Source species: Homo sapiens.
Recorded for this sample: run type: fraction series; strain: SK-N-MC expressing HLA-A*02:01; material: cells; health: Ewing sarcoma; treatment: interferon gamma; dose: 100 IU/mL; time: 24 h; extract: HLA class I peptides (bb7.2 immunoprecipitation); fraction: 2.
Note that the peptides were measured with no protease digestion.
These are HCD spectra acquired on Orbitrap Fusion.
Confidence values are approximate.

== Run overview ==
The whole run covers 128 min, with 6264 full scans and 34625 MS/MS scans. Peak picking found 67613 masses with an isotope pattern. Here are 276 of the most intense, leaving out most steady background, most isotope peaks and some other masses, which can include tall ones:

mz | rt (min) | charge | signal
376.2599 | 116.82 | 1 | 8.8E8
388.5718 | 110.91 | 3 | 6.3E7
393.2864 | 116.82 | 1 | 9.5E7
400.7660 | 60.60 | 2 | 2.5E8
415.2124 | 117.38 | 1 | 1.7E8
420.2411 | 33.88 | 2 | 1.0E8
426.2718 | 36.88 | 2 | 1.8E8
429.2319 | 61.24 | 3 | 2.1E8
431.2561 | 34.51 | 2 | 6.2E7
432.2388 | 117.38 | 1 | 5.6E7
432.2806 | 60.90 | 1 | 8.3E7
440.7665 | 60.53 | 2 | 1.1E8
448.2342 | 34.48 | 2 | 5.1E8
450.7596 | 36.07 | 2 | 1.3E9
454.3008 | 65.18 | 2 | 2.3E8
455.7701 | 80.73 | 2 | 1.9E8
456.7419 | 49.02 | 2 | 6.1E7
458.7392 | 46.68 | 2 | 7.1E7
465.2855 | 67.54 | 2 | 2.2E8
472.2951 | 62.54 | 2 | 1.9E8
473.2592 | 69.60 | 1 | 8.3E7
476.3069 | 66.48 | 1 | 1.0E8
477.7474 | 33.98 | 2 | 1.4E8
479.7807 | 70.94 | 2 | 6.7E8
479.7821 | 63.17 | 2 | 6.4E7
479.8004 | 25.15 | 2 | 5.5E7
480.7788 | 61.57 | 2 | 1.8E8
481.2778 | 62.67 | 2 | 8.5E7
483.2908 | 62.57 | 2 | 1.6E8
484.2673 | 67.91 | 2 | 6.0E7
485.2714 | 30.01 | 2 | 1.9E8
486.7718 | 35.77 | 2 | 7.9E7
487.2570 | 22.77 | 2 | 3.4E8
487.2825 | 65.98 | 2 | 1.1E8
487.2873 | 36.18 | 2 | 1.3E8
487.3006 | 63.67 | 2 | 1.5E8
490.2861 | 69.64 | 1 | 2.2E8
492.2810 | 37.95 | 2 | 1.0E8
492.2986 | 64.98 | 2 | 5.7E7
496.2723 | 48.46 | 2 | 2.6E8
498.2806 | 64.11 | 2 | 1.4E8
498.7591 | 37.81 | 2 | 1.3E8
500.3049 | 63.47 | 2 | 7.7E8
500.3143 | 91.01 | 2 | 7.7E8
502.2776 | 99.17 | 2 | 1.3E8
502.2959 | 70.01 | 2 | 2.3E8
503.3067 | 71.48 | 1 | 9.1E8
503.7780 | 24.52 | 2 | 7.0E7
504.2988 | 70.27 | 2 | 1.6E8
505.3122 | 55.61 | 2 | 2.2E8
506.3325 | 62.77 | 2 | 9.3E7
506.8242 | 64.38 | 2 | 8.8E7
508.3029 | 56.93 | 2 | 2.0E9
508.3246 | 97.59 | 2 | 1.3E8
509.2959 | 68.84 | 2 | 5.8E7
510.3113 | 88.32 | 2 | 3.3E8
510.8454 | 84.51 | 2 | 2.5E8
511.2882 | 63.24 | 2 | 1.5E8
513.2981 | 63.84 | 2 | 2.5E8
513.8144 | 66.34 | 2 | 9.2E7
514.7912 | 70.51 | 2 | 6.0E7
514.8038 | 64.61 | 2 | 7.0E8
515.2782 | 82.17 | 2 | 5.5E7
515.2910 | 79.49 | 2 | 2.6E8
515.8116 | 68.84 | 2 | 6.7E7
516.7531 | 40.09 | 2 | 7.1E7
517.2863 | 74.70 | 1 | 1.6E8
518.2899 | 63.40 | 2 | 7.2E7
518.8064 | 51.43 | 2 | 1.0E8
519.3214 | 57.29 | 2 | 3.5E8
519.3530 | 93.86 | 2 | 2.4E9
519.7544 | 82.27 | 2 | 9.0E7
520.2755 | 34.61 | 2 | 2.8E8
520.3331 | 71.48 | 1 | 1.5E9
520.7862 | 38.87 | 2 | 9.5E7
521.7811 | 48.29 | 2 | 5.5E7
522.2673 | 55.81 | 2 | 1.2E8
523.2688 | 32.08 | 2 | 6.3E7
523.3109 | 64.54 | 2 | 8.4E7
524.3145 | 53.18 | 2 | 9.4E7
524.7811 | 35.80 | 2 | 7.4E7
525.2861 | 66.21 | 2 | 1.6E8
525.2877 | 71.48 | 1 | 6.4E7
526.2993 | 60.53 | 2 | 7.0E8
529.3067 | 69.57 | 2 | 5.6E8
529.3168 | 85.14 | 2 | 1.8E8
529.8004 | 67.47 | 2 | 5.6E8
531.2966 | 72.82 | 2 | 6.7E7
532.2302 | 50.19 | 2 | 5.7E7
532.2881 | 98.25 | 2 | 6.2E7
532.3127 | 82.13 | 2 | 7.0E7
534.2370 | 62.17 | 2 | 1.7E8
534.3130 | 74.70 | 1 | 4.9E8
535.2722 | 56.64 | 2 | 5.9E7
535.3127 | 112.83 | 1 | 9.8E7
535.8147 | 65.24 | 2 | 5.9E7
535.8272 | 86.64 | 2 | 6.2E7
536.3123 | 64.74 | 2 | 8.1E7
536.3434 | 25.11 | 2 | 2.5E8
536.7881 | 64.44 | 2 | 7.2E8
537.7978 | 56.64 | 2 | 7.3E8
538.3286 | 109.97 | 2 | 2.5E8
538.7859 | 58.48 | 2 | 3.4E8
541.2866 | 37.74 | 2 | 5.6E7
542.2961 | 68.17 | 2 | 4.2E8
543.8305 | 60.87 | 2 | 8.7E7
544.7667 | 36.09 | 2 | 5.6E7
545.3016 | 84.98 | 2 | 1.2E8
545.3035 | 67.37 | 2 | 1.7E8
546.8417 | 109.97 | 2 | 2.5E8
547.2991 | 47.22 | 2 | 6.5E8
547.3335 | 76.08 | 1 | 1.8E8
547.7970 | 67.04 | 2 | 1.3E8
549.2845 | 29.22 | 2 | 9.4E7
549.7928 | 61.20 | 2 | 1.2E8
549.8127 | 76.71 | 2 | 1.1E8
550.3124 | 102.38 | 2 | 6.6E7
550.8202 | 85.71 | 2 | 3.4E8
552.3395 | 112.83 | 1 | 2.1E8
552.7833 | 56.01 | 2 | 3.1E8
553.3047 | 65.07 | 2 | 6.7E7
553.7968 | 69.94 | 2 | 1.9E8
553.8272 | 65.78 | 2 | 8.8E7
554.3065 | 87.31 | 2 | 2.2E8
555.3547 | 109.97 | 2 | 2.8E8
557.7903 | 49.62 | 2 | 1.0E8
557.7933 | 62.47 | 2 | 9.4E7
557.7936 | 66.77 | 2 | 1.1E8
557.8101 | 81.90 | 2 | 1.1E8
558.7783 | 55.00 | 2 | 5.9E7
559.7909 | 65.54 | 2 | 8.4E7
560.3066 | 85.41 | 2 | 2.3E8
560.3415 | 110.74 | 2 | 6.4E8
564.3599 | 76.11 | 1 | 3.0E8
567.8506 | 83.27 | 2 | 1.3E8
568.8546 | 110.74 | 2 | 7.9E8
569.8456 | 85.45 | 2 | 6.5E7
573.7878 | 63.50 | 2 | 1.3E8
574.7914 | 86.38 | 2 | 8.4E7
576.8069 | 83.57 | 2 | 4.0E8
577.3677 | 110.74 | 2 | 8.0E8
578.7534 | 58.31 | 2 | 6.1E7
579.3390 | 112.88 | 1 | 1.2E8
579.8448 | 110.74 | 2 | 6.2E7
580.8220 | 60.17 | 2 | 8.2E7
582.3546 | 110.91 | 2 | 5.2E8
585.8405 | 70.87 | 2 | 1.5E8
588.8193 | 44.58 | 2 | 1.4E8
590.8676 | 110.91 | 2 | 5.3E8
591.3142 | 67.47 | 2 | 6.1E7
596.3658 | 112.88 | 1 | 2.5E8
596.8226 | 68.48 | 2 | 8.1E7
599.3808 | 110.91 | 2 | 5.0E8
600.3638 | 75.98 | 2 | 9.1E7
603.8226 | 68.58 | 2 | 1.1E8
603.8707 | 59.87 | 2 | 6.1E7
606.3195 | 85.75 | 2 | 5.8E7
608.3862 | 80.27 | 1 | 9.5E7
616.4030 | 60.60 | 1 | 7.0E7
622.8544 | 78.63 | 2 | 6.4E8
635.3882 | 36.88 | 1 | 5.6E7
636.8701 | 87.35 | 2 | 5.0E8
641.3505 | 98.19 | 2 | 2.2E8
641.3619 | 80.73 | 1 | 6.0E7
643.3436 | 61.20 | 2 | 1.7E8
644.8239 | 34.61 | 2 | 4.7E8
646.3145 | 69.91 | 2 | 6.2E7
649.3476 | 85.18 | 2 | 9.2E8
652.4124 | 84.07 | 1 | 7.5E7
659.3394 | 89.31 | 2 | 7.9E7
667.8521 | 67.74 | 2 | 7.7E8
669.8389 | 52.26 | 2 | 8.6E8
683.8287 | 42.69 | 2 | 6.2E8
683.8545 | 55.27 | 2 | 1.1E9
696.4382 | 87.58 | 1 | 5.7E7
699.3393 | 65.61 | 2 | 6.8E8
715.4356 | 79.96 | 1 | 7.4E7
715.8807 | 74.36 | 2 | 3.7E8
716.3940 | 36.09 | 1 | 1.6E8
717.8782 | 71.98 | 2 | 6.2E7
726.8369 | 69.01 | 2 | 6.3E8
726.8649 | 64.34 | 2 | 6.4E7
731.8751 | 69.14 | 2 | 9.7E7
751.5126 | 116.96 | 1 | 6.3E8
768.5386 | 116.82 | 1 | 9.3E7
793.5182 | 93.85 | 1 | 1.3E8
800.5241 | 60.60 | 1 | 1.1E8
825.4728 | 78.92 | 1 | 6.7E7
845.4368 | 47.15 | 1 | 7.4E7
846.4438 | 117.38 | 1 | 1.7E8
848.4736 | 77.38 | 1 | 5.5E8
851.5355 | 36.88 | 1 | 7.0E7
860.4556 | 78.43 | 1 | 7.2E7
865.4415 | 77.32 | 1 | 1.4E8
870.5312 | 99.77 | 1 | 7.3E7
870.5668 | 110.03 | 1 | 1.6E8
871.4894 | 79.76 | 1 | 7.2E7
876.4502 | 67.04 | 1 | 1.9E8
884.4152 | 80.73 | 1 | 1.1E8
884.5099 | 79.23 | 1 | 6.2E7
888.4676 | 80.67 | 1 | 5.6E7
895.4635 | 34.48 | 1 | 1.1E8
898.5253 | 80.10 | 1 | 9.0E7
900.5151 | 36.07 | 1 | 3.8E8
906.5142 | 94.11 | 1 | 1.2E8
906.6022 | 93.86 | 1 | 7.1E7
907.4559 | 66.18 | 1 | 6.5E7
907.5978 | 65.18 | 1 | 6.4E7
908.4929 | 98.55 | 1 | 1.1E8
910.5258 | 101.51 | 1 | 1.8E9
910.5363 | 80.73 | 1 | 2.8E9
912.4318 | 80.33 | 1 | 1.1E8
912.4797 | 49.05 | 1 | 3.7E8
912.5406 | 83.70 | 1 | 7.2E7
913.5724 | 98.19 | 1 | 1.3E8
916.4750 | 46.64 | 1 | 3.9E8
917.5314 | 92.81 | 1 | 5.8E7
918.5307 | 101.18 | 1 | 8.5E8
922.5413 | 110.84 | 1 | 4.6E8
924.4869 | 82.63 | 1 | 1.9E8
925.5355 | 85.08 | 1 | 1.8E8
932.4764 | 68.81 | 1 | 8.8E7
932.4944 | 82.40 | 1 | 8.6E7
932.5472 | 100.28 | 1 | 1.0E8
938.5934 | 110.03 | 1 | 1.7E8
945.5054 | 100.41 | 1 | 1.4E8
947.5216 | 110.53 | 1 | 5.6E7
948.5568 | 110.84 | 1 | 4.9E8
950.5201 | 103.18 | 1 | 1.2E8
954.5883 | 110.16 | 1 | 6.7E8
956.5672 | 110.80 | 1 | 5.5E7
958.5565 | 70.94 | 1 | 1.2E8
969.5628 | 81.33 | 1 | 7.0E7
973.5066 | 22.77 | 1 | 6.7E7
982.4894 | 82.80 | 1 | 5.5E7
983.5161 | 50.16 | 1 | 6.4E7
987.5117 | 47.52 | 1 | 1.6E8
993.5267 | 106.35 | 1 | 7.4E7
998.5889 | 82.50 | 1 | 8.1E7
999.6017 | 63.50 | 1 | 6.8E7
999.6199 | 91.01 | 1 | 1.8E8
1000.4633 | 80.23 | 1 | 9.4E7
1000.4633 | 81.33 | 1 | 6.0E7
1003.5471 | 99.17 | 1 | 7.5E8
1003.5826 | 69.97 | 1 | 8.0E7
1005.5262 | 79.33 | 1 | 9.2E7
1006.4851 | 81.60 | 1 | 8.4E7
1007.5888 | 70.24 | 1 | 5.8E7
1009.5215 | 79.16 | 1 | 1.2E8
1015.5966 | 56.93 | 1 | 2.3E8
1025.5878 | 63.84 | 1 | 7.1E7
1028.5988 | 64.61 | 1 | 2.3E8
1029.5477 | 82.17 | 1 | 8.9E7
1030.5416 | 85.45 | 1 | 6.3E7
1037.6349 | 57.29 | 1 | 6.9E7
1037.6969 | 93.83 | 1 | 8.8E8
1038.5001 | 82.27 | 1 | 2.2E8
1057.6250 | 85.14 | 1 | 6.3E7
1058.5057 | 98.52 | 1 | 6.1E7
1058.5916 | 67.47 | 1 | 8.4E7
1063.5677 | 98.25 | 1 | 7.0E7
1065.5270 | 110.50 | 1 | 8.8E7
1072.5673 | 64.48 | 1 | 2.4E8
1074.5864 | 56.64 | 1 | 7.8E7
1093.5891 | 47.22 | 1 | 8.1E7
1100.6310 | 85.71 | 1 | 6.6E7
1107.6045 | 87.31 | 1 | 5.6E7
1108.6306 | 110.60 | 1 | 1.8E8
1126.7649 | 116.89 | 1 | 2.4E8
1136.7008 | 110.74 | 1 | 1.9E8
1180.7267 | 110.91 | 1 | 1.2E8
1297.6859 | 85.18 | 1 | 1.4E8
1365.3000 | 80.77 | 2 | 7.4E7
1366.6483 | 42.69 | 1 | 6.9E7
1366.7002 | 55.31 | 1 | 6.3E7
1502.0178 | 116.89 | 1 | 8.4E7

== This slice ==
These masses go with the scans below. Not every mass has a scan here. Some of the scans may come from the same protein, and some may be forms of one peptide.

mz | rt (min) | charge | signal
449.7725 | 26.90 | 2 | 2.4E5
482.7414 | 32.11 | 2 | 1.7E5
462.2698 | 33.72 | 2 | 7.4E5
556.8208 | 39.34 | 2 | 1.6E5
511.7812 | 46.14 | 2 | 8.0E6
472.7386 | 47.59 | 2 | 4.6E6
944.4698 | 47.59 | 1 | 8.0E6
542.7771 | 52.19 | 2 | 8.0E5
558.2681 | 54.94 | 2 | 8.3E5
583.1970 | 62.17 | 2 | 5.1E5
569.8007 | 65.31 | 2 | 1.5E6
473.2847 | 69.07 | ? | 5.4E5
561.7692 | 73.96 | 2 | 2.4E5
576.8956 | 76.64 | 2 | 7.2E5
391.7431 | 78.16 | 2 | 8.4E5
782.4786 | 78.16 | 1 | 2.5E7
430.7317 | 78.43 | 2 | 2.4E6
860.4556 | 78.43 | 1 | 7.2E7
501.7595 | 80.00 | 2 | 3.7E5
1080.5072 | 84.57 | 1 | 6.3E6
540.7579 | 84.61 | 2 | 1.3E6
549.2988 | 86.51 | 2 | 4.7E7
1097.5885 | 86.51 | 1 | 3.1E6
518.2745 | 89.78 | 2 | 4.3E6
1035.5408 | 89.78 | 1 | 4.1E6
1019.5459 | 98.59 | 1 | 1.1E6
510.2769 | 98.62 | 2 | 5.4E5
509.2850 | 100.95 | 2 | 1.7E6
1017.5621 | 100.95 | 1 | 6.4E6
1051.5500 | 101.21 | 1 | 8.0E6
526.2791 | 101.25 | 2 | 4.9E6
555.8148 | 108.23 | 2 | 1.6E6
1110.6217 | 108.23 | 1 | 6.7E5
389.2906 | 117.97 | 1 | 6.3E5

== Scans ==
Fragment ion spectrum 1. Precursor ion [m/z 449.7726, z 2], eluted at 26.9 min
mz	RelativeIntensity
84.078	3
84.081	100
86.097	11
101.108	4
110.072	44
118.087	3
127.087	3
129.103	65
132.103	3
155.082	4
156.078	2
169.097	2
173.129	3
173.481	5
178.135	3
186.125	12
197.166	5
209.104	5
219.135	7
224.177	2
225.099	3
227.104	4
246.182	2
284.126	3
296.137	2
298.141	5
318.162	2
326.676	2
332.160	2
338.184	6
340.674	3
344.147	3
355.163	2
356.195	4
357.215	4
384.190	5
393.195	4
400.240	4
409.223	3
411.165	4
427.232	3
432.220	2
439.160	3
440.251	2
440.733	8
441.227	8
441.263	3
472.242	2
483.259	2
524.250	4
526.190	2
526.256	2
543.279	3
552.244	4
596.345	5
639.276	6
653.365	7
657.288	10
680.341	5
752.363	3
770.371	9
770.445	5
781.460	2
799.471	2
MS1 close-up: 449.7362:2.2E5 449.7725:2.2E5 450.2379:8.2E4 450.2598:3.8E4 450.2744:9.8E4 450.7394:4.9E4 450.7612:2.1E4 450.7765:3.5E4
Ion assignments:
* 84.08 = immonium K-17
* 86.10 = immonium L/I
* 101.11 = a1
* 118.09 = y1
* 169.10 = b2-17
* 186.13 = b2
* 246.18 = y2
* 357.22 = y7(2+)
* 441.26 = p-17(2+)
* 483.26 = b5
* 596.35 = b6
* 653.37 = b7
* 770.45 = y8
* 781.46 = b8
Candidate: KGPEALGKV
Estimated confidence: probable
From: Phosphatidylinositol 4-phosphate 3-kinase C2 domain-containing subunit alpha (PIK3C2A, O00443)
Probably mixed in: KLDDAHSL, 2+, precursor 449.74. Ions: y1 132.10, y2 219.14, y3 356.20, y4 427.23, b4 472.24, b5 543.28, y6 657.29, b6 680.34, y7 770.37

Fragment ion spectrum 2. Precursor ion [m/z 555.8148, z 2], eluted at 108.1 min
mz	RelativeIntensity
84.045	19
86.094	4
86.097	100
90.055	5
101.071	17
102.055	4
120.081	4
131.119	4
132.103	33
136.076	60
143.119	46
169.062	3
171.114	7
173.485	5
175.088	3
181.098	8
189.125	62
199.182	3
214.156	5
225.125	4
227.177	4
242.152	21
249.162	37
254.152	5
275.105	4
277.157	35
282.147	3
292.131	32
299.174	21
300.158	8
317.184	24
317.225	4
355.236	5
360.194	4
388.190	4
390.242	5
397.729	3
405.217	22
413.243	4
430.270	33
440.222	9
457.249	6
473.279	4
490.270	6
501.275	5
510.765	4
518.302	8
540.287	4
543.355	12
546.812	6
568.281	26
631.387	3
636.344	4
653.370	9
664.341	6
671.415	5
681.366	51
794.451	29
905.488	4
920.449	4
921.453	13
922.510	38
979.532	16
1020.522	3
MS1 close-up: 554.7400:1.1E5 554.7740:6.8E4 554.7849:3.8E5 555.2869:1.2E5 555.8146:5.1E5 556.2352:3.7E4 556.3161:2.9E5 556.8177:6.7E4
Ion assignments:
* 84.05 = immonium Q-17
* 86.10 = immonium L/I
* 101.07 = immonium Q
* 132.10 = y1
* 136.08 = immonium Y
* 171.11 = y2-18
* 189.13 = y2
* 199.18 = int. IL-28
* 214.16 = int. QI-28
* 227.18 = int. IL
* 242.15 = int. QI
* 249.16 = a2
* 277.16 = b2
* 292.13 = int. YQ
* 299.17 = y3-18
* 300.16 = y3-17
* 317.18 = y3
* 355.24 = int. QIL
* 405.22 = int. LYQ
* 413.24 = y4-17
* 430.27 = y4
* 440.22 = b3
* 518.30 = int. LYQI
* 540.29 = a4
* 543.36 = y5
* 546.81 = p-18(2+)
* 568.28 = b4
* 653.37 = a5
* 664.34 = b5-17
* 671.42 = y6
* 681.37 = b5
* 794.45 = b6
* 905.49 = b7-17
* 922.51 = b7
* 979.53 = b8
Candidate: YLYQILQGI
Estimated confidence: secure
From: Cyclin-dependent kinase 1 (CDK1, P06493)

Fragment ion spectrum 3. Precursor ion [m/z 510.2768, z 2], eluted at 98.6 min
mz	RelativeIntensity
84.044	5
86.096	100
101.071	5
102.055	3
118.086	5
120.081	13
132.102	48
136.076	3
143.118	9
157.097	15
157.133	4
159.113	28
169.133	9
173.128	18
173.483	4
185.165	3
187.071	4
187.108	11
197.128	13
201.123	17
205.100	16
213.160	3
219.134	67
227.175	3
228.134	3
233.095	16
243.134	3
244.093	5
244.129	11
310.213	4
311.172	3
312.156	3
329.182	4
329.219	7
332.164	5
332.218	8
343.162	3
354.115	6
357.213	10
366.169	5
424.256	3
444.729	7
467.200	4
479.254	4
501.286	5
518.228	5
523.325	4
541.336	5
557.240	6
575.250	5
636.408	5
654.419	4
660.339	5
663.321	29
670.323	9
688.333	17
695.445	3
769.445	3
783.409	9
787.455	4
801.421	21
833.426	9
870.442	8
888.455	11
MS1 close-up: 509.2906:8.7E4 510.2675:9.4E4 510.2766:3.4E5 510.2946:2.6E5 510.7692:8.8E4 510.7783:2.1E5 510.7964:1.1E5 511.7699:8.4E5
Ion assignments:
* 84.04 = immonium E-18
* 86.10 = immonium L/I
* 102.06 = immonium E
* 132.10 = y1
* 157.10 = int. VG
* 187.07 = int. GE
* 201.12 = y2-18
* 205.10 = a2
* 219.13 = y2
* 227.18 = int. IL
* 233.10 = b2
* 244.09 = int. GEG
* 332.16 = b3
* 332.22 = y3
* 343.16 = int. VGEG
* 518.23 = b5
* 557.24 = b6-18
* 575.25 = b6
* 660.34 = a7
* 670.32 = b7-18
* 688.33 = b7
* 769.45 = y8-18
* 783.41 = b8-18
* 787.46 = y8
* 801.42 = b8
* 870.44 = b9-18
* 888.46 = b9
Candidate: TMVGEGILSL
Estimated confidence: secure
From: Oxysterol-binding protein-related protein 11 (OSBPL11, Q9BXB4)

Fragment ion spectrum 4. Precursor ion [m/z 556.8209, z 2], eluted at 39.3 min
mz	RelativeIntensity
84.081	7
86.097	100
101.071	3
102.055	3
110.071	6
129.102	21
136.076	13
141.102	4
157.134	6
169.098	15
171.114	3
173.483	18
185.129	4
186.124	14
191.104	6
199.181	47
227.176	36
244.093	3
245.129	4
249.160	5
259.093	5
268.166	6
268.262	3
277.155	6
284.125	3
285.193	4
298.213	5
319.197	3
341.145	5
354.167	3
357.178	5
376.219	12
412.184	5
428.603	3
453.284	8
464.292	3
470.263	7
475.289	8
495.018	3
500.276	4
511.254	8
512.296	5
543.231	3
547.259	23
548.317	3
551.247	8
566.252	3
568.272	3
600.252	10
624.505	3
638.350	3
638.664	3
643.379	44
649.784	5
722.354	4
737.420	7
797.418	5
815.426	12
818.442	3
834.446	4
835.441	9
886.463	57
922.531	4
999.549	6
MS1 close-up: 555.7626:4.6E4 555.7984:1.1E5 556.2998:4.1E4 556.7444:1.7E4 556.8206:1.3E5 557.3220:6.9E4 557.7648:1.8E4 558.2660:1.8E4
Ion assignments:
* 84.08 = immonium K-17
* 86.10 = immonium L/I
* 141.10 = int. PA-28
* 157.13 = int. LA-28
* 169.10 = int. PA
* 171.11 = int. AV
* 185.13 = int. LA
* 186.12 = int. GK
* 191.10 = y2
* 199.18 = a2
* 227.18 = b2
* 244.09 = int. AGD
* 268.17 = int. PAV
* 284.13 = int. DPA
* 285.19 = int. VGK
* 298.21 = b3
* 319.20 = y3
* 341.15 = int. AGDP
* 357.18 = int. LAGD
* 376.22 = y4
* 453.28 = int. PAVGK
* 470.26 = b5
* 475.29 = y5
* 500.28 = y11(2+)
* 512.30 = b11(2+)
* 638.35 = b7
* 643.38 = y7
* 737.42 = b8
* 797.42 = y9-18
* 815.43 = y9
* 886.46 = y10
* 922.53 = b10
* 999.55 = y11
Candidate: ILAGDPAVGKTA
Estimated confidence: secure
From: Intraflagellar transport protein 27 homolog (IFT27, Q9BW83)

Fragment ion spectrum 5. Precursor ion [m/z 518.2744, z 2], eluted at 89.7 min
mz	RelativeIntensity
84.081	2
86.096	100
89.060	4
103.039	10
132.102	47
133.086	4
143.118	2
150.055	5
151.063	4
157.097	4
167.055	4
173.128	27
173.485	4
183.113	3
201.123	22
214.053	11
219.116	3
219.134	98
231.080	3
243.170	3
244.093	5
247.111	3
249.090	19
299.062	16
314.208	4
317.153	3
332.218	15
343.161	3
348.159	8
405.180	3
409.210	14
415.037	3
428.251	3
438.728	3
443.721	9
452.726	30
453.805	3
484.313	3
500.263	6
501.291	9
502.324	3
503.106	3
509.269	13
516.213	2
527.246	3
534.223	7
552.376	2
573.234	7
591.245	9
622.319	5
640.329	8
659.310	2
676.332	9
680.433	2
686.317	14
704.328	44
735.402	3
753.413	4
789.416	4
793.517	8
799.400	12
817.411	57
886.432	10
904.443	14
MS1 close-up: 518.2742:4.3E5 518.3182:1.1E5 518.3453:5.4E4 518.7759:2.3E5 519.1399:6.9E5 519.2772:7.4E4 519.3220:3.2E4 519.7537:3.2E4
Compared with scan 3, the neutral mass is about 16.00 Da heavier. Recurring here: that scan's y1, y2 and y3. Shifted by that mass: scan 3's b2 to 249.09, b3 to 348.16, b5 to 534.22, b6 to 591.25, b7 to 704.33.
Ion assignments:
* 86.10 = immonium L/I
* 132.10 = y1
* 157.10 = int. VG
* 201.12 = y2-18
* 219.12 = int. M[+15.9949]V-28
* 219.13 = y2
* 231.08 = b2-18
* 244.09 = int. GEG
* 247.11 = int. M[+15.9949]V
* 249.09 = b2
* 314.21 = y3-18
* 332.22 = y3
* 343.16 = int. VGEG
* 348.16 = b3
* 405.18 = b4
* 484.31 = y5-18
* 502.32 = y5
* 509.27 = p-18(2+)
* 516.21 = b5-18
* 527.25 = b6-64
* 534.22 = b5
* 573.23 = b6-18
* 591.25 = b6
* 640.33 = b7-64
* 676.33 = a7
* 686.32 = b7-18
* 704.33 = b7
* 753.41 = b8-64
* 789.42 = a8
* 799.40 = b8-18
* 817.41 = b8
* 886.43 = b9-18
* 904.44 = b9
Candidate: TM[+15.9949]VGEGILSL
Estimated confidence: secure
From: Oxysterol-binding protein-related protein 11 (OSBPL11, Q9BXB4)

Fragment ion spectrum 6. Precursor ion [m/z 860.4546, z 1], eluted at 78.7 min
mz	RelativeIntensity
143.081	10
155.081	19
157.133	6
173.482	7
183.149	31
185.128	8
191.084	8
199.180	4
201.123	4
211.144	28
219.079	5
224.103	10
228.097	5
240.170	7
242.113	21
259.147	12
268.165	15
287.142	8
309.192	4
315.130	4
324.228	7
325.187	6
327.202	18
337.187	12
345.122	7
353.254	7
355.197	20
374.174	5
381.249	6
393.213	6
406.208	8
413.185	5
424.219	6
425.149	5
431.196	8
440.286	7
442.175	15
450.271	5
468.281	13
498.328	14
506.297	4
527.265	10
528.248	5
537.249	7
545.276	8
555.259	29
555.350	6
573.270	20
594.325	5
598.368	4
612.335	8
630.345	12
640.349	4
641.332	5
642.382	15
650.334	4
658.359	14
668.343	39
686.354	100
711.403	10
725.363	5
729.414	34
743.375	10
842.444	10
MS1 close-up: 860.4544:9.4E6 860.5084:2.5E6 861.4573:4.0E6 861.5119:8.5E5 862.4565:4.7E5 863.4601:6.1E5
Ion assignments:
* 191.08 = a2
* 219.08 = b2
* 224.10 = int. SGP-18
* 242.11 = int. SGP
* 268.17 = int. GPL
* 324.23 = int. PLI
* 345.12 = b4-18
* 355.20 = int. SGPL
* 381.25 = int. GPLI
* 442.18 = b5-18
* 498.33 = y5
* 545.28 = a6
* 555.26 = b6-18
* 555.35 = y6
* 573.27 = b6
* 642.38 = y7
* 658.36 = a7
* 668.34 = b7-18
* 686.35 = b7
* 725.36 = b8-18
* 743.38 = b8
* 842.44 = p-18
Candidate: SMSGPLIGV
Estimated confidence: secure
From: Unhealthy ribosome biogenesis protein 2 homolog (URB2, Q14146)

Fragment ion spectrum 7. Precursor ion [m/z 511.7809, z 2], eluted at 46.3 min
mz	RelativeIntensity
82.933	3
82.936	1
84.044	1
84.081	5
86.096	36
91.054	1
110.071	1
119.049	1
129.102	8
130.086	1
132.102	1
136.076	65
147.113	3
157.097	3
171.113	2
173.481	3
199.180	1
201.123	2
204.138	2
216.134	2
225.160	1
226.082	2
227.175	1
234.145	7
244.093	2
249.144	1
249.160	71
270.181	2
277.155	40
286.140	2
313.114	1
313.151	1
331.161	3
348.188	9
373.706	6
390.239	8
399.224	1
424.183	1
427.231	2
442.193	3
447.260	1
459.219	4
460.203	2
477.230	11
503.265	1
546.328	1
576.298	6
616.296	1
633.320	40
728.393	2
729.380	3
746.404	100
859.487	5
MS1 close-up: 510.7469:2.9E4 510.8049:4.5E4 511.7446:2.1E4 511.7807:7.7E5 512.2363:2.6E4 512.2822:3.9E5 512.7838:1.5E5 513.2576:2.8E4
Ion assignments: no ion series assigned
Candidate: not identified

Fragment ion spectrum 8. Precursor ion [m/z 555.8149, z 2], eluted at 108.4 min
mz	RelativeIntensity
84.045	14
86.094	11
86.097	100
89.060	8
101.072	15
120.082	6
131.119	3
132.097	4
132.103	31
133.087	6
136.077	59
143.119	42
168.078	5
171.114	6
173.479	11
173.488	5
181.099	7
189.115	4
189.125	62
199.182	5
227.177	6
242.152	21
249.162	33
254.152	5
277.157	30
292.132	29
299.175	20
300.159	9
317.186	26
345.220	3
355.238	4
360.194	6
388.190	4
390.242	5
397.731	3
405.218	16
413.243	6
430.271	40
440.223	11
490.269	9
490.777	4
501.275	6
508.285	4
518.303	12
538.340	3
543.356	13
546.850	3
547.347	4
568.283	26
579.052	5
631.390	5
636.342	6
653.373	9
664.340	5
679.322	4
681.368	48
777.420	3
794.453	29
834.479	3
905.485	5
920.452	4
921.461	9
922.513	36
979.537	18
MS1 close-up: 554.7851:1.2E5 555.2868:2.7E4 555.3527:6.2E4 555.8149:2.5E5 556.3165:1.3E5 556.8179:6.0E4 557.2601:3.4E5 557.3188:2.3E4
The same precursor as scan 2 and at about the same time. Recurring here: scan 2's b6, b7, b8, y1, y2, y3, y4 and y5.
Ion assignments:
* 84.05 = immonium Q-17
* 86.10 = immonium L/I
* 101.07 = immonium Q
* 132.10 = y1
* 136.08 = immonium Y
* 171.11 = y2-18
* 189.13 = y2
* 199.18 = int. IL-28
* 227.18 = int. IL
* 242.15 = int. QI
* 249.16 = a2
* 277.16 = b2
* 292.13 = int. YQ
* 299.18 = y3-18
* 300.16 = y3-17
* 317.19 = y3
* 355.24 = int. QIL
* 405.22 = int. LYQ
* 413.24 = y4-17
* 430.27 = y4
* 440.22 = b3
* 518.30 = int. LYQI
* 543.36 = y5
* 568.28 = b4
* 653.37 = a5
* 664.34 = b5-17
* 681.37 = b5
* 777.42 = b6-17
* 794.45 = b6
* 834.48 = y7
* 905.49 = b7-17
* 922.51 = b7
* 979.54 = b8
Candidate: YLYQILQGI
Estimated confidence: secure
From: Cyclin-dependent kinase 1 (CDK1, P06493)

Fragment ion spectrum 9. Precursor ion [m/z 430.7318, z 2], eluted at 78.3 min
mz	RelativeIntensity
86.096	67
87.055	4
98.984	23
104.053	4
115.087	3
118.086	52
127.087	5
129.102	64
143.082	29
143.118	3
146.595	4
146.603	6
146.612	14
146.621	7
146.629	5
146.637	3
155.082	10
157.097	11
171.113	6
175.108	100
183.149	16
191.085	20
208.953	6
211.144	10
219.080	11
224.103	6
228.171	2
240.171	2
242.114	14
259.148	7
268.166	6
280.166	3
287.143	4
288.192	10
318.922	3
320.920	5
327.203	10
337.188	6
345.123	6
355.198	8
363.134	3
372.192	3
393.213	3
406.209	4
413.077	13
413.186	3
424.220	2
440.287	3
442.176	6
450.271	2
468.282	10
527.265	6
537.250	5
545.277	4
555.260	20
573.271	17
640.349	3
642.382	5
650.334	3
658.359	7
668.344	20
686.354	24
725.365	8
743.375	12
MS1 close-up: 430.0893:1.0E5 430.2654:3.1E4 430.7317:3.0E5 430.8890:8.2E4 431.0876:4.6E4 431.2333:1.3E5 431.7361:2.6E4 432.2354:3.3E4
Same neutral mass as scan 6, at another charge and at about the same time. The peaks in common include that scan's b2, b6, b7, b8 and y7.
Ion assignments:
* 86.10 = immonium L/I
* 104.05 = immonium M
* 118.09 = y1
* 127.09 = int. GP-28
* 143.12 = int. IG-28
* 155.08 = int. GP
* 157.10 = y2-18
* 171.11 = int. IG
* 175.11 = y2
* 183.15 = int. PL-28
* 191.09 = a2
* 211.14 = int. PL
* 219.08 = b2
* 224.10 = int. SGP-18
* 242.11 = int. SGP
* 268.17 = int. GPL
* 288.19 = y3
* 345.12 = b4-18
* 355.20 = int. SGPL
* 363.13 = b4
* 442.18 = b5-18
* 545.28 = a6
* 555.26 = b6-18
* 573.27 = b6
* 642.38 = y7
* 658.36 = a7
* 668.34 = b7-18
* 686.35 = b7
* 725.37 = b8-18
* 743.38 = b8
Candidate: SMSGPLIGV
Estimated confidence: secure
From: Unhealthy ribosome biogenesis protein 2 homolog (URB2, Q14146)

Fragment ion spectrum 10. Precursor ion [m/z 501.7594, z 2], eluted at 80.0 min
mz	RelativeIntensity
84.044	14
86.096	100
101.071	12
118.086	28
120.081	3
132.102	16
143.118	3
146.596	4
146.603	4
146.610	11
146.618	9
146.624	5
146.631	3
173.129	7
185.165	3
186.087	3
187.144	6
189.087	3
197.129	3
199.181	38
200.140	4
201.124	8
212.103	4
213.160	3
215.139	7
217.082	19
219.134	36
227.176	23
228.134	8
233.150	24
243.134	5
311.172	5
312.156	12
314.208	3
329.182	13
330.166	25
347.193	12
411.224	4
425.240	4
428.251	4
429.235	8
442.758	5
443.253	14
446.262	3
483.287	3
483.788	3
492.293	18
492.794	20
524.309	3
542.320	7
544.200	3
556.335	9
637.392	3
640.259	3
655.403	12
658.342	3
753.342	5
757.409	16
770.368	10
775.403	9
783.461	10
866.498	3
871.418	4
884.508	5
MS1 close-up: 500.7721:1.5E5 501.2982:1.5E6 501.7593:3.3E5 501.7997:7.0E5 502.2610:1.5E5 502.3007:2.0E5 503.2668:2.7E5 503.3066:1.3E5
Ion assignments:
* 84.04 = immonium E-18
* 86.10 = immonium L/I
* 101.07 = immonium Q
* 132.10 = y1
* 186.09 = b2
* 215.14 = y2-18
* 233.15 = y2
* 544.20 = b5
* 640.26 = b6-17
* 753.34 = b7-17
* 770.37 = b7
* 871.42 = b8
Candidate: GQDNELITL
Estimated confidence: favoured
Alternatives: EIQGENVTL - outside chance
More than one peptide fits the precursor and some of the fragments.
From: AP-1 complex subunit sigma-1A (AP1S1, P61966), if the peptide is right
Probably mixed in: IISELVQTV, 2+, precursor 501.30. Ions: y1 118.09, y2 219.13, b2 227.18, b3 314.21, y3 347.19, b4 443.25, y4 446.26, b5 556.34, b6 655.40, b7 783.46, b8 884.51

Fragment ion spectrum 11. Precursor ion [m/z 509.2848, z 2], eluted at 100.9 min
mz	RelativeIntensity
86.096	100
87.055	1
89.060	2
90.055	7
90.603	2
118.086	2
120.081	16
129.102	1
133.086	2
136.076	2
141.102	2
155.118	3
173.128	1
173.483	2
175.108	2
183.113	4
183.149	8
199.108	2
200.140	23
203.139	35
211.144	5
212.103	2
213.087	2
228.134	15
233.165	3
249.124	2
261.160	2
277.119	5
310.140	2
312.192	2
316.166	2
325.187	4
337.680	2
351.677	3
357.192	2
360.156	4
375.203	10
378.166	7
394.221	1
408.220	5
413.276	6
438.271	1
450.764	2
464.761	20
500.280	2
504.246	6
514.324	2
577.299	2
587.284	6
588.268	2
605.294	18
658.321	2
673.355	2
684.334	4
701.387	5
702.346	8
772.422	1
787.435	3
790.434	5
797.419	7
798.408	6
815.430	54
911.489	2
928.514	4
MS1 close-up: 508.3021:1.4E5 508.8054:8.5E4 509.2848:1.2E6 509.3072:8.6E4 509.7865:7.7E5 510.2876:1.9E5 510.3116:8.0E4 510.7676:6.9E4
Ion assignments:
* 86.10 = immonium L/I
* 87.06 = a1
* 90.06 = y1
* 120.08 = immonium F
* 183.15 = int. PI-28
* 199.11 = int. TP
* 200.14 = a2
* 203.14 = y2
* 211.14 = int. PI
* 228.13 = b2
* 233.17 = int. LF-28
* 249.12 = int. FE-28
* 261.16 = int. LF
* 277.12 = int. FE
* 312.19 = int. TPI
* 357.19 = b3-18
* 360.16 = int. FET-18
* 375.20 = b3
* 378.17 = int. FET
* 413.28 = y4
* 500.28 = p-18(2+)
* 504.25 = b4
* 514.32 = y5
* 577.30 = a5
* 587.28 = b5-18
* 588.27 = b5-17
* 605.29 = b5
* 684.33 = b6-18
* 702.35 = b6
* 772.42 = y7-18
* 787.44 = a7
* 790.43 = y7
* 797.42 = b7-18
* 798.41 = b7-17
* 815.43 = b7
* 911.49 = b8-17
* 928.51 = b8
Candidate: NLFETPILA
Estimated confidence: secure
From: Lactadherin (MFGE8, Q08431)

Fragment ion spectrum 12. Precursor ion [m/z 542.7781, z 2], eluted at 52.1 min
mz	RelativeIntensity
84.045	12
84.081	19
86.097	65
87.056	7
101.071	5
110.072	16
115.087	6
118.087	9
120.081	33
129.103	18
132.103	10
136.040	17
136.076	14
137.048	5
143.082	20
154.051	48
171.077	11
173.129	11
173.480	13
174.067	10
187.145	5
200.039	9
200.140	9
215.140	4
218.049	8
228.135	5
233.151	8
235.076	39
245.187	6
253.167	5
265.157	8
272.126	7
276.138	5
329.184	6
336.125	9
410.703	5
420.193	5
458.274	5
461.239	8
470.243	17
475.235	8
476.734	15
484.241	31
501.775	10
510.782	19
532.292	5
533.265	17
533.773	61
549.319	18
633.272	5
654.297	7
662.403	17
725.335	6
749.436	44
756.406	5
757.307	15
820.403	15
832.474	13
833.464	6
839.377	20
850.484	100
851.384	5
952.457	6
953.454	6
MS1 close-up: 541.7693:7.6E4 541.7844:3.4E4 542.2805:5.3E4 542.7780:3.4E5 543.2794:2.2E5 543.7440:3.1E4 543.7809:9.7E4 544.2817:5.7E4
Ion assignments:
* 84.05 = immonium Q-17
* 86.10 = immonium L/I
* 101.07 = immonium Q
* 118.09 = y1
* 120.08 = immonium F
* 171.08 = b2-64
* 235.08 = b2
* 265.16 = y2
* 272.13 = b3-64
* 336.13 = b3
* 410.70 = b7(2+)
* 458.27 = int. TSIR
* 475.24 = b8-18(2+)
* 484.24 = b8(2+)
* 510.78 = p-64(2+)
* 532.29 = y4-17
* 533.77 = p-18(2+)
* 549.32 = y4
* 662.40 = y5
* 749.44 = y6
* 756.41 = b7-64
* 820.40 = b7
* 832.47 = y7-18
* 833.46 = y7-17
* 850.48 = y7
Candidate: SM[+15.9949]TSIRQFV
Estimated confidence: secure
From: Polyprenol dehydrogenase (DHRSX, Q8N5I4)
Probably mixed in: KM[+15.9949]SQYANLL, 2+, precursor 542.28. Ions: y1 132.10, y2 245.19, b2 276.14, b5 654.30, b6 725.34, b7 839.38, b8 952.46

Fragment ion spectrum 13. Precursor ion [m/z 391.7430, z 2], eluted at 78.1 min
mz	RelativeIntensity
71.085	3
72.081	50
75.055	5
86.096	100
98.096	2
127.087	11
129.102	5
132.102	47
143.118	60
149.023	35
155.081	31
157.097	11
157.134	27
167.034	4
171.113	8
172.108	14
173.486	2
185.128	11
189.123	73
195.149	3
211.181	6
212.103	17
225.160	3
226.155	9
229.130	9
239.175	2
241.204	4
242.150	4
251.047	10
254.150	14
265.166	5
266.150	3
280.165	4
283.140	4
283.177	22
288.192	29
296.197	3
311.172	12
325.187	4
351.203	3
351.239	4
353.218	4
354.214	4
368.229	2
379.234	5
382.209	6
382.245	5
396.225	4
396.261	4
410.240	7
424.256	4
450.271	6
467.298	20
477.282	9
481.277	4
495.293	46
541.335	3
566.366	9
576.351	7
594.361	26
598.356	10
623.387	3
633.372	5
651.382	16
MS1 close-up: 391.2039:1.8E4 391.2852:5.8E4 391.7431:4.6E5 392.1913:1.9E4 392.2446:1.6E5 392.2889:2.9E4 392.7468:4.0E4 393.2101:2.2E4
Ion assignments:
* 72.08 = immonium V
* 86.10 = immonium L/I
* 127.09 = int. GP-28
* 129.10 = int. GV-28
* 132.10 = y1
* 155.08 = int. GP
* 157.10 = int. GV
* 157.13 = a2
* 171.11 = y2-18
* 185.13 = b2
* 189.12 = y2
* 212.10 = int. GPG
* 242.15 = b3
* 254.15 = int. PGV
* 288.19 = y3
* 311.17 = int. GPGV
* 325.19 = int. LGPG
* 353.22 = int. PGVV
* 368.23 = a5
* 396.23 = b5
* 410.24 = int. PGVVG
* 467.30 = a6
* 477.28 = b6-18
* 495.29 = b6
* 541.34 = y6
* 566.37 = a7
* 576.35 = b7-18
* 594.36 = b7
* 598.36 = y7
* 623.39 = a8
* 633.37 = b8-18
* 651.38 = b8
Candidate: ALGPGVVGI
Estimated confidence: secure
From: Gamma-secretase subunit APH-1A (APH1A, Q96BI3)

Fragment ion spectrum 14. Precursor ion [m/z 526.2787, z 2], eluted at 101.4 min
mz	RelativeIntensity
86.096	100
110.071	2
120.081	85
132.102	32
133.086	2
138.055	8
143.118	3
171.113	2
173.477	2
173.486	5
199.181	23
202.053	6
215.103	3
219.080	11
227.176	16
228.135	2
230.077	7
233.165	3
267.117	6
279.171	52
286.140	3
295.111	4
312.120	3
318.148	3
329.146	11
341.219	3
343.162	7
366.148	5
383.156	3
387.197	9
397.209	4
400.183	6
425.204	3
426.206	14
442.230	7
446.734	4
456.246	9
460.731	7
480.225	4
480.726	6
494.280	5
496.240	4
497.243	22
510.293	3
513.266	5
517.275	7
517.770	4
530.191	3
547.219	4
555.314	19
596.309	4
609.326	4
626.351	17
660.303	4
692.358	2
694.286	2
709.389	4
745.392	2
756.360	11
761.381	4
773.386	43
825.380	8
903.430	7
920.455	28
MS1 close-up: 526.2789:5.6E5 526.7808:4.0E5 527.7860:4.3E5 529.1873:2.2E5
Ion assignments:
* 86.10 = immonium L/I
* 120.08 = immonium F
* 132.10 = y1
* 143.12 = int. VA-28
* 171.11 = int. VA
* 199.18 = a2
* 215.10 = int. DV
* 219.08 = int. AM[+15.9949]
* 227.18 = b2
* 228.14 = int. LN
* 230.08 = int. ND
* 267.12 = int. M[+15.9949]F-28
* 279.17 = y2
* 286.14 = int. DVA
* 295.11 = int. M[+15.9949]F
* 318.15 = int. VAM[+15.9949]
* 329.15 = int. NDV
* 341.22 = b3
* 343.16 = int. LND
* 366.15 = int. AM[+15.9949]F
* 400.18 = int. NDVA
* 426.21 = y3
* 442.23 = int. LNDV
* 456.25 = b4
* 494.28 = p-64(2+)
* 497.24 = y4
* 517.28 = p-18(2+)
* 517.77 = p-17(2+)
* 555.31 = b5
* 596.31 = y5
* 609.33 = b6-17
* 626.35 = b6
* 709.39 = b7-64
* 745.39 = a7
* 756.36 = b7-17
* 761.38 = y7-64
* 773.39 = b7
* 825.38 = y7
* 903.43 = b8-17
* 920.46 = b8
Candidate: ILNDVAM[+15.9949]FL
Estimated confidence: secure
From: RUS family member 1 (RUSF1, Q96GQ5)

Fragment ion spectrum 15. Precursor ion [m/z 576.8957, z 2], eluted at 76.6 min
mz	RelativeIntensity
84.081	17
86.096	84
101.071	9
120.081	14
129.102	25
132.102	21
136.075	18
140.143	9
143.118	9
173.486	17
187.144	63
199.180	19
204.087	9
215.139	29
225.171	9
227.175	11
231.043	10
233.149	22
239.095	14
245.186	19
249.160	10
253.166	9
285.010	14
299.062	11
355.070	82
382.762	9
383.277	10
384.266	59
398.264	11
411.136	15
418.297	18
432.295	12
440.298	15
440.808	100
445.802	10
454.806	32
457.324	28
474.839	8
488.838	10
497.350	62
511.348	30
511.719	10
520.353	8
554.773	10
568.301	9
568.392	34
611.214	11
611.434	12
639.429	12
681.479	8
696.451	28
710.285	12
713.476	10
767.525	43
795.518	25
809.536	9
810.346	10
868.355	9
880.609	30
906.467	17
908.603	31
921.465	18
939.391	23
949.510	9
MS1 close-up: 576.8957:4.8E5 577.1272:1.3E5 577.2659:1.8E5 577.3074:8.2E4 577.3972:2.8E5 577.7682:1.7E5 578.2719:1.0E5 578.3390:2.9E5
Ion assignments:
* 84.08 = immonium K-17
* 86.10 = immonium L/I
* 132.10 = y1
* 227.18 = y2-18
* 245.19 = y2
* 253.17 = b2-17
* 383.28 = b3
* 398.26 = b8(2+)
* 440.30 = b4
* 445.80 = b9-18(2+)
* 454.81 = b9(2+)
* 511.35 = b10(2+)
* 568.39 = b5
* 611.43 = a6
* 639.43 = b6
* 696.45 = b7
* 767.53 = a8
* 795.52 = b8
* 880.61 = a9
* 908.60 = b9
Candidate: RLLGKAGVLLL
Estimated confidence: secure
From: Thioredoxin domain-containing protein 16 (TXNDC16, Q9P2K2)

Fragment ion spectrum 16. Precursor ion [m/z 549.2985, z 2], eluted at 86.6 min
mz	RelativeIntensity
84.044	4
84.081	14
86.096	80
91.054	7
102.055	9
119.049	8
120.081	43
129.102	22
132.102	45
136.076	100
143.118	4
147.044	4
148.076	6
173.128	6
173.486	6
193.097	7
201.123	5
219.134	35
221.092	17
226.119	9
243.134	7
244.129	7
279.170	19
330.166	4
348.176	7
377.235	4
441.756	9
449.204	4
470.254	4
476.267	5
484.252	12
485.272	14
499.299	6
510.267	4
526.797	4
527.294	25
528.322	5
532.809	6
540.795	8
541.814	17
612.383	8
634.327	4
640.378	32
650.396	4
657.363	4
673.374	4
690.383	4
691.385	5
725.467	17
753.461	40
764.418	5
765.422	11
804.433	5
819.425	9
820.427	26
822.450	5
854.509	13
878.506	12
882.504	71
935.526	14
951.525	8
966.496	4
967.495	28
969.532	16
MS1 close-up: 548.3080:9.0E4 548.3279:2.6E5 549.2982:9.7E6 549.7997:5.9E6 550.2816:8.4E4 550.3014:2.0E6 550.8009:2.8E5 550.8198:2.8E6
Ion assignments:
* 84.04 = immonium E-18
* 84.08 = immonium K-17
* 86.10 = immonium L/I
* 102.06 = immonium E
* 120.08 = immonium F
* 132.10 = y1
* 136.08 = immonium Y
* 193.10 = a2
* 221.09 = b2
* 279.17 = y2
* 449.20 = b4
* 690.38 = b6
* 764.42 = y6
* 819.43 = b7
* 966.50 = b8
Candidate: YGLDKIEFL
Estimated confidence: secure
From: Importin subunit alpha-7 (KPNA6, O60684) (or a close relative)

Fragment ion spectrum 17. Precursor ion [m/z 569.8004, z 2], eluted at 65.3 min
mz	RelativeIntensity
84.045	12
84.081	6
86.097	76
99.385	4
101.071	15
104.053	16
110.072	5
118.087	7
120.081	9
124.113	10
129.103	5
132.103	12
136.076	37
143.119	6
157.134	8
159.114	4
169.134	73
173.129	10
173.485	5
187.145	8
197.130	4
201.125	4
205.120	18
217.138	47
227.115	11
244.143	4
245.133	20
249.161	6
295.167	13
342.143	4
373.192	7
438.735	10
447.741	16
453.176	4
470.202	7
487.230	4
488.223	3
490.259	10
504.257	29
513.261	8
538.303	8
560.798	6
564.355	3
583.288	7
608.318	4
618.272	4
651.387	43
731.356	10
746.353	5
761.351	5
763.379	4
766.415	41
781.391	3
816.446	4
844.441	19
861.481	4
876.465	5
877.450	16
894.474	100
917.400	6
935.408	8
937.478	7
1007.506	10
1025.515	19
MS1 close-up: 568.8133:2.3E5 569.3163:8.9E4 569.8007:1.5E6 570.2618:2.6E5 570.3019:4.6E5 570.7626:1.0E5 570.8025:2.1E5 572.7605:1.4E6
Ion assignments:
* 84.05 = immonium Q-17
* 86.10 = immonium L/I
* 101.07 = immonium Q
* 104.05 = immonium M
* 132.10 = y1
* 136.08 = immonium Y
* 217.14 = a2
* 244.14 = int. SR
* 245.13 = b2
* 295.17 = y2
* 373.19 = b3
* 438.74 = y7-18(2+)
* 447.74 = y7(2+)
* 487.23 = int. QDSR
* 488.22 = b4
* 504.26 = b8(2+)
* 513.26 = y8(2+)
* 560.80 = p-18(2+)
* 564.36 = y4
* 651.39 = y5
* 731.36 = b6
* 766.42 = y6
* 816.45 = a7
* 844.44 = b7
* 876.47 = y7-18
* 877.45 = y7-17
* 894.47 = y7
* 1007.51 = b8
* 1025.52 = y8
Candidate: LMQDSRLYL
Estimated confidence: secure
From: Cyclin-dependent kinase 1 (CDK1, P06493)

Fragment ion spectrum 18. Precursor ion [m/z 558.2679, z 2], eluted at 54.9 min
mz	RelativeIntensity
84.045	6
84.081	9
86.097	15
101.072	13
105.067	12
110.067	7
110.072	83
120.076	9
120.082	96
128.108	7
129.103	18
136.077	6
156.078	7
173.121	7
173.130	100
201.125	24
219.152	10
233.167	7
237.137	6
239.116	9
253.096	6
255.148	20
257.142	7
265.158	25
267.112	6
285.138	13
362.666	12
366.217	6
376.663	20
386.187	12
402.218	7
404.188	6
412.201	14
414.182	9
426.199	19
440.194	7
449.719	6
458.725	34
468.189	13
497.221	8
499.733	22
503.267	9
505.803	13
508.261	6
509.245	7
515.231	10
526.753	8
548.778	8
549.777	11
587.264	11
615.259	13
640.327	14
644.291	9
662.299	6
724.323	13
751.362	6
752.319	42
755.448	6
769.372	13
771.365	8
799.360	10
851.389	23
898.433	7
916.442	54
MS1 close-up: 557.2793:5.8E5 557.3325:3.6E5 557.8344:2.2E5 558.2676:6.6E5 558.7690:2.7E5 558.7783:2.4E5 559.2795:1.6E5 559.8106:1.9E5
Ion assignments:
* 84.05 = immonium Q-17
* 101.07 = immonium Q
* 110.07 = immonium H
* 120.08 = immonium F
* 265.16 = y2
* 376.66 = b6(2+)
* 426.20 = b7(2+)
* 440.19 = a4
* 468.19 = b4
* 499.73 = b8(2+)
* 587.26 = a5
* 615.26 = b5
* 724.32 = a6
* 752.32 = b6
* 851.39 = b7
Candidate: SQDHFHVFV
Estimated confidence: secure
From: Cytotoxic granule associated RNA binding protein TIA1 (TIA1, P31483)
Probably mixed in: TVFEHTFHV, 2+, precursor 558.78. Ions: b2 201.13, y2 255.15, y3 402.22, y4 503.27, y5 640.33, y6 769.37, y7 916.44

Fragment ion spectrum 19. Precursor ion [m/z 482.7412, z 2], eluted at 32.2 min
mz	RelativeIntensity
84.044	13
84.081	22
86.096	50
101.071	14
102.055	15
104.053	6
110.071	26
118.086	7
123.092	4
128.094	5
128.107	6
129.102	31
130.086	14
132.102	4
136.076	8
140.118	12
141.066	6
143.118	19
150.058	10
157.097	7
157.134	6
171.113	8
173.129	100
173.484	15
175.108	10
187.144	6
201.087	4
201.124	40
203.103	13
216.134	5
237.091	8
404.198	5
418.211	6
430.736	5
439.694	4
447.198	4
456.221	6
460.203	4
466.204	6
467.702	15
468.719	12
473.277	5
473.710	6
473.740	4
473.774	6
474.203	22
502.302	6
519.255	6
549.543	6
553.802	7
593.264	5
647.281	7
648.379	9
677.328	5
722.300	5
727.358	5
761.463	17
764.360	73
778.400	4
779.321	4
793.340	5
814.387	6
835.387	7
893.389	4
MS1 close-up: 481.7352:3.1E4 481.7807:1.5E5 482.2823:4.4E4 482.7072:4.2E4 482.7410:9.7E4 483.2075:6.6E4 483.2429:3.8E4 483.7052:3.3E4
Ion assignments:
* 110.07 = immonium H
* 118.09 = y1
* 136.08 = immonium Y
* 173.13 = a2
* 201.12 = b2
* 418.21 = y3
* 473.74 = p-18(2+)
* 519.26 = y4
* 677.33 = y6
* 764.36 = y7
Candidate: TVSSATHYV
Estimated confidence: probable
From: Polyprenol dehydrogenase (DHRSX, Q8N5I4)

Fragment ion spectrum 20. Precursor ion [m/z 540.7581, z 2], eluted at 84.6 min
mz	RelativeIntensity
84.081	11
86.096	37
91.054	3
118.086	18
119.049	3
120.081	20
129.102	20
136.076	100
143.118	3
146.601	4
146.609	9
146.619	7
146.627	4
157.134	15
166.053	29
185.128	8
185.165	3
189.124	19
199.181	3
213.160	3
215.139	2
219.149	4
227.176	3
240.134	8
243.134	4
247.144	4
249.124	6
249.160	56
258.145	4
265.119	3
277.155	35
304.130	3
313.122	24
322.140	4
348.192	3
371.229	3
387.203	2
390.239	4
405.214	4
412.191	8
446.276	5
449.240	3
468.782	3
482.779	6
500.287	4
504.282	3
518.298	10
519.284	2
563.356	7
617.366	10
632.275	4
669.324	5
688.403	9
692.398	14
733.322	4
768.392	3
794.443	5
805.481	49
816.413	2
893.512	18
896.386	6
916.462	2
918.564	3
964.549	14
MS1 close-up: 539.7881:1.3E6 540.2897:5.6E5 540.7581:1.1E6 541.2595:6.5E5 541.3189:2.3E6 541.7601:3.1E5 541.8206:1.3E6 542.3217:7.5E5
Ion assignments:
* 86.10 = immonium L/I
* 120.08 = immonium F
* 136.08 = immonium Y
* 157.13 = a2
* 166.05 = y1
* 185.13 = b2
* 249.12 = y2-64
* 304.13 = int. YTG-18
* 313.12 = y2
* 322.14 = int. YTG
* 348.19 = b3
* 412.19 = y3
* 449.24 = b4
* 632.28 = y5
* 669.32 = b6
* 733.32 = y6
* 768.39 = b7
* 896.39 = y7
Candidate: ALYTGYVFM[+15.9949]
Estimated confidence: secure
From: Serine palmitoyltransferase small subunit A (SPTSSA, Q969W0)
Probably mixed in: YLLEKFVAV, 2+, precursor 541.32. Ions: y1 118.09, y2 189.12, b2 277.16, b3 390.24, b4 519.28, y5 563.36, y6 692.40, b6 794.44, y7 805.48, b7 893.51, y8 918.56, b8 964.55

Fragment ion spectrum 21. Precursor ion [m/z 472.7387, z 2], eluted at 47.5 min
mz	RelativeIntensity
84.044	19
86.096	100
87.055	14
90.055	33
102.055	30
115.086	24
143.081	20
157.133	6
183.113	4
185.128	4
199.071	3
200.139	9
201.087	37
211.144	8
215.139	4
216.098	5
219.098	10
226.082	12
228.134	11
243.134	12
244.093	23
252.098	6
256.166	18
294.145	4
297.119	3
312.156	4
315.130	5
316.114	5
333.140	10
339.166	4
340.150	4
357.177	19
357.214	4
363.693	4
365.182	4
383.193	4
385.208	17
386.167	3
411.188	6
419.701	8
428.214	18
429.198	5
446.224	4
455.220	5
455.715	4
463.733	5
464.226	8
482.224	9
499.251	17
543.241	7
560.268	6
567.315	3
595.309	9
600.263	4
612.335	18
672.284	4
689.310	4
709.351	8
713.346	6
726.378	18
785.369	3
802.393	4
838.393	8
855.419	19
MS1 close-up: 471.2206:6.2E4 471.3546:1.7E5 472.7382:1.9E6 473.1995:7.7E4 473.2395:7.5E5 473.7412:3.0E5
Ion assignments:
* 84.04 = immonium E-18
* 86.10 = immonium L/I
* 87.06 = immonium N
* 90.06 = y1
* 102.06 = immonium E
* 115.09 = a2
* 143.08 = b2
* 157.13 = int. AI-28
* 185.13 = int. AI
* 200.14 = int. NL-28
* 201.09 = y2-18
* 215.14 = int. IE-28
* 216.10 = int. EN-28
* 219.10 = y2
* 226.08 = int. EN-18
* 228.13 = int. NL
* 243.13 = int. IE
* 244.09 = int. EN
* 256.17 = b3
* 315.13 = y3-18
* 316.11 = y3-17
* 333.14 = y3
* 339.17 = int. IEN-18
* 357.18 = int. IEN
* 357.21 = a4
* 385.21 = b4
* 428.21 = y4-18
* 429.20 = y4-17
* 446.22 = y4
* 463.73 = p-18(2+)
* 464.23 = p-17(2+)
* 482.22 = b5-17
* 499.25 = b5
* 543.24 = y5-17
* 560.27 = y5
* 595.31 = b6-17
* 612.34 = b6
* 672.28 = y6-17
* 689.31 = y6
* 709.35 = b7-17
* 726.38 = b7
* 785.37 = y7-17
* 802.39 = y7
* 838.39 = b8-17
* 855.42 = b8
Candidate: AAIENLNEA
Estimated confidence: secure
From: Anaphase-promoting complex subunit 5 (ANAPC5, Q9UJX4)

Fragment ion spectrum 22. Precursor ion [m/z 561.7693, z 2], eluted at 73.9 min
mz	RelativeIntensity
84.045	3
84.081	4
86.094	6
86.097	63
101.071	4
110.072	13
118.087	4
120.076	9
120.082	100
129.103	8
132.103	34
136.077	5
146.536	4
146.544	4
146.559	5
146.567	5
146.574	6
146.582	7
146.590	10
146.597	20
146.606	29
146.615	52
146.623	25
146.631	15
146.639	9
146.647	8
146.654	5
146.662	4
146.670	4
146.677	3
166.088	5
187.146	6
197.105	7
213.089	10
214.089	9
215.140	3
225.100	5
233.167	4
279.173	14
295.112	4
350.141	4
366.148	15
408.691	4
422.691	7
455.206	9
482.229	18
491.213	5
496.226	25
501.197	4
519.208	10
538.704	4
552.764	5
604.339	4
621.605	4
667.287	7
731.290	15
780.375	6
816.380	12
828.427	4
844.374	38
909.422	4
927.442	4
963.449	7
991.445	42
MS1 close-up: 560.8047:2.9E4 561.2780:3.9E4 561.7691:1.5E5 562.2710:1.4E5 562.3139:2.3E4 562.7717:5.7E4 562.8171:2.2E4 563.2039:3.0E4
Ion assignments:
* 86.10 = immonium L/I
* 110.07 = immonium H
* 120.08 = immonium F
* 132.10 = y1
* 197.11 = int. SH-28
* 213.09 = int. PD
* 225.10 = int. SH
* 279.17 = y2
* 295.11 = b2
* 366.15 = b6(2+)
* 422.69 = b7(2+)
* 455.21 = b4-64
* 491.21 = a4
* 496.23 = b8(2+)
* 501.20 = b4-18
* 519.21 = b4
* 552.76 = p-18(2+)
* 604.34 = y5
* 667.29 = b6-64
* 731.29 = b6
* 780.38 = b7-64
* 816.38 = a7
* 828.43 = y7
* 844.37 = b7
* 927.44 = b8-64
* 963.45 = a8
* 991.45 = b8
Candidate: FM[+15.9949]SHPDLFI
Estimated confidence: secure
From: Oxysterol-binding protein-related protein 11 (OSBPL11, Q9BXB4)

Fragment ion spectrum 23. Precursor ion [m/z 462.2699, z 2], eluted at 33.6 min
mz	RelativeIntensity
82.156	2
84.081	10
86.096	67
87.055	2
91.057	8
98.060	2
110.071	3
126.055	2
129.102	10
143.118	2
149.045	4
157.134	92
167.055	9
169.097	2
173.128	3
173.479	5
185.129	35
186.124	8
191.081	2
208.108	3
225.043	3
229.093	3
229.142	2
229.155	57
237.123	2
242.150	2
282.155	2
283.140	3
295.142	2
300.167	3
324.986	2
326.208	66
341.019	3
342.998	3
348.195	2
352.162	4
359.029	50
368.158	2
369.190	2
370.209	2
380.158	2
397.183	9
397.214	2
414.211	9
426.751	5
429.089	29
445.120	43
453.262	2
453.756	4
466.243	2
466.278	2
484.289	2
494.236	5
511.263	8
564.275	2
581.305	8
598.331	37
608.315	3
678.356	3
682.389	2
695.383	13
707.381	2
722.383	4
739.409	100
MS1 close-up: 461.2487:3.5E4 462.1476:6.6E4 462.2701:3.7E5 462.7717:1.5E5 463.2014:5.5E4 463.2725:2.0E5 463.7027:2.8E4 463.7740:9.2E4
Ion assignments:
* 84.08 = immonium K-17
* 86.10 = immonium L/I
* 87.06 = immonium N
* 157.13 = a2
* 185.13 = b2
* 186.12 = int. GK
* 229.09 = int. NN
* 229.16 = y2
* 242.15 = b3
* 300.17 = int. GKN
* 326.21 = y3
* 348.20 = b7(2+)
* 370.21 = y7(2+)
* 414.21 = int. GKNN
* 426.75 = y8(2+)
* 453.26 = p-18(2+)
* 453.76 = p-17(2+)
* 466.28 = b5-18
* 484.29 = b5
* 581.31 = b6-17
* 598.33 = b6
* 678.36 = b7-17
* 682.39 = y6
* 695.38 = b7
* 722.38 = y7-17
* 739.41 = y7
Candidate: AIGKNNPPL
Estimated confidence: secure
From: Oxysterol-binding protein-related protein 11 (OSBPL11, Q9BXB4)

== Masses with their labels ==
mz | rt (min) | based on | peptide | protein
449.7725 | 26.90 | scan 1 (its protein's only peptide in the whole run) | KGPEALGKV | PIK3C2A (rests on one peptide)
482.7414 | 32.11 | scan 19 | TVSSATHYV | DHRSX
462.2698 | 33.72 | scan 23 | AIGKNNPPL | OSBPL11
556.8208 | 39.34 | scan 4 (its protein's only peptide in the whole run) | ILAGDPAVGKTA | IFT27 (rests on one peptide)
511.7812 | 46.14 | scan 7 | unknown | -
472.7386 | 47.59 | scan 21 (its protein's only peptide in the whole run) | AAIENLNEA | ANAPC5 (rests on one peptide)
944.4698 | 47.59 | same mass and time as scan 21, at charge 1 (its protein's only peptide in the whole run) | AAIENLNEA | ANAPC5 (rests on one peptide)
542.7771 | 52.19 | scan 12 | SM[+15.9949]TSIRQFV | DHRSX
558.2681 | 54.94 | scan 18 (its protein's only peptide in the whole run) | SQDHFHVFV | TIA1 (rests on one peptide)
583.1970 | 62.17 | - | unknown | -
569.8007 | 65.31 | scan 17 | LMQDSRLYL | CDK1
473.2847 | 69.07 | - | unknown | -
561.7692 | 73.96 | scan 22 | FM[+15.9949]SHPDLFI | OSBPL11
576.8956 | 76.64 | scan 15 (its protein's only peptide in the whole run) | RLLGKAGVLLL | TXNDC16 (rests on one peptide)
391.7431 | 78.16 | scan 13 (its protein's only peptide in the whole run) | ALGPGVVGI | APH1A (rests on one peptide)
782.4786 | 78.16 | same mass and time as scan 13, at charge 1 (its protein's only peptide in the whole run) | ALGPGVVGI | APH1A (rests on one peptide)
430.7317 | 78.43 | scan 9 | SMSGPLIGV | URB2
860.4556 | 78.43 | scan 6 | SMSGPLIGV | URB2
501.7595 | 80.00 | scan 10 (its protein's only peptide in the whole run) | GQDNELITL (uncertain) | AP1S1, if the peptide is right (rests on one peptide)
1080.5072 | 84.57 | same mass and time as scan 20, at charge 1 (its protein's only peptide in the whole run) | ALYTGYVFM[+15.9949] | SPTSSA (rests on one peptide)
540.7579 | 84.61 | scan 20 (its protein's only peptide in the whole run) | ALYTGYVFM[+15.9949] | SPTSSA (rests on one peptide)
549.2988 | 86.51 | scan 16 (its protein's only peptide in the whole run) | YGLDKIEFL | KPNA6 (or a close relative) (rests on one peptide)
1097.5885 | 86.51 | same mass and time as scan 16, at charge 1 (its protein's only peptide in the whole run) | YGLDKIEFL | KPNA6 (or a close relative) (rests on one peptide)
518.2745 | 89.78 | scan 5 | TM[+15.9949]VGEGILSL | OSBPL11
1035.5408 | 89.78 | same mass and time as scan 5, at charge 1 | TM[+15.9949]VGEGILSL | OSBPL11
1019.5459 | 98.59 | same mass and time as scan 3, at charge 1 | TMVGEGILSL | OSBPL11
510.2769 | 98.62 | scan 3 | TMVGEGILSL | OSBPL11
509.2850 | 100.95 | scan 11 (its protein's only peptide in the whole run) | NLFETPILA | MFGE8 (rests on one peptide)
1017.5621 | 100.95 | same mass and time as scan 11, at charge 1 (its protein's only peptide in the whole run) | NLFETPILA | MFGE8 (rests on one peptide)
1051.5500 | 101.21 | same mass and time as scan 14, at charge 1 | ILNDVAM[+15.9949]FL | RUSF1
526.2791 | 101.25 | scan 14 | ILNDVAM[+15.9949]FL | RUSF1
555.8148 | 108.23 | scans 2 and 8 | YLYQILQGI | CDK1
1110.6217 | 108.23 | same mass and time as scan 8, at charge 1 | YLYQILQGI | CDK1
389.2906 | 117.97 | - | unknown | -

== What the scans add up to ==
- Scans 2, 8 and 17: 2 peptides of Cyclin-dependent kinase 1 (CDK1, P06493). These scans cover residues 70-78 and 108-116 of its 297 residues.
- Scans 3, 5, 22 and 23: 3 peptides of Oxysterol-binding protein-related protein 11 (OSBPL11, Q9BXB4). These scans cover residues 160-168, 405-413 and 547-556 of its 747 residues.
- Scans 12 and 19: 2 peptides of Polyprenol dehydrogenase (DHRSX, Q8N5I4). These scans cover residues 105-113 and 180-188 of its 330 residues.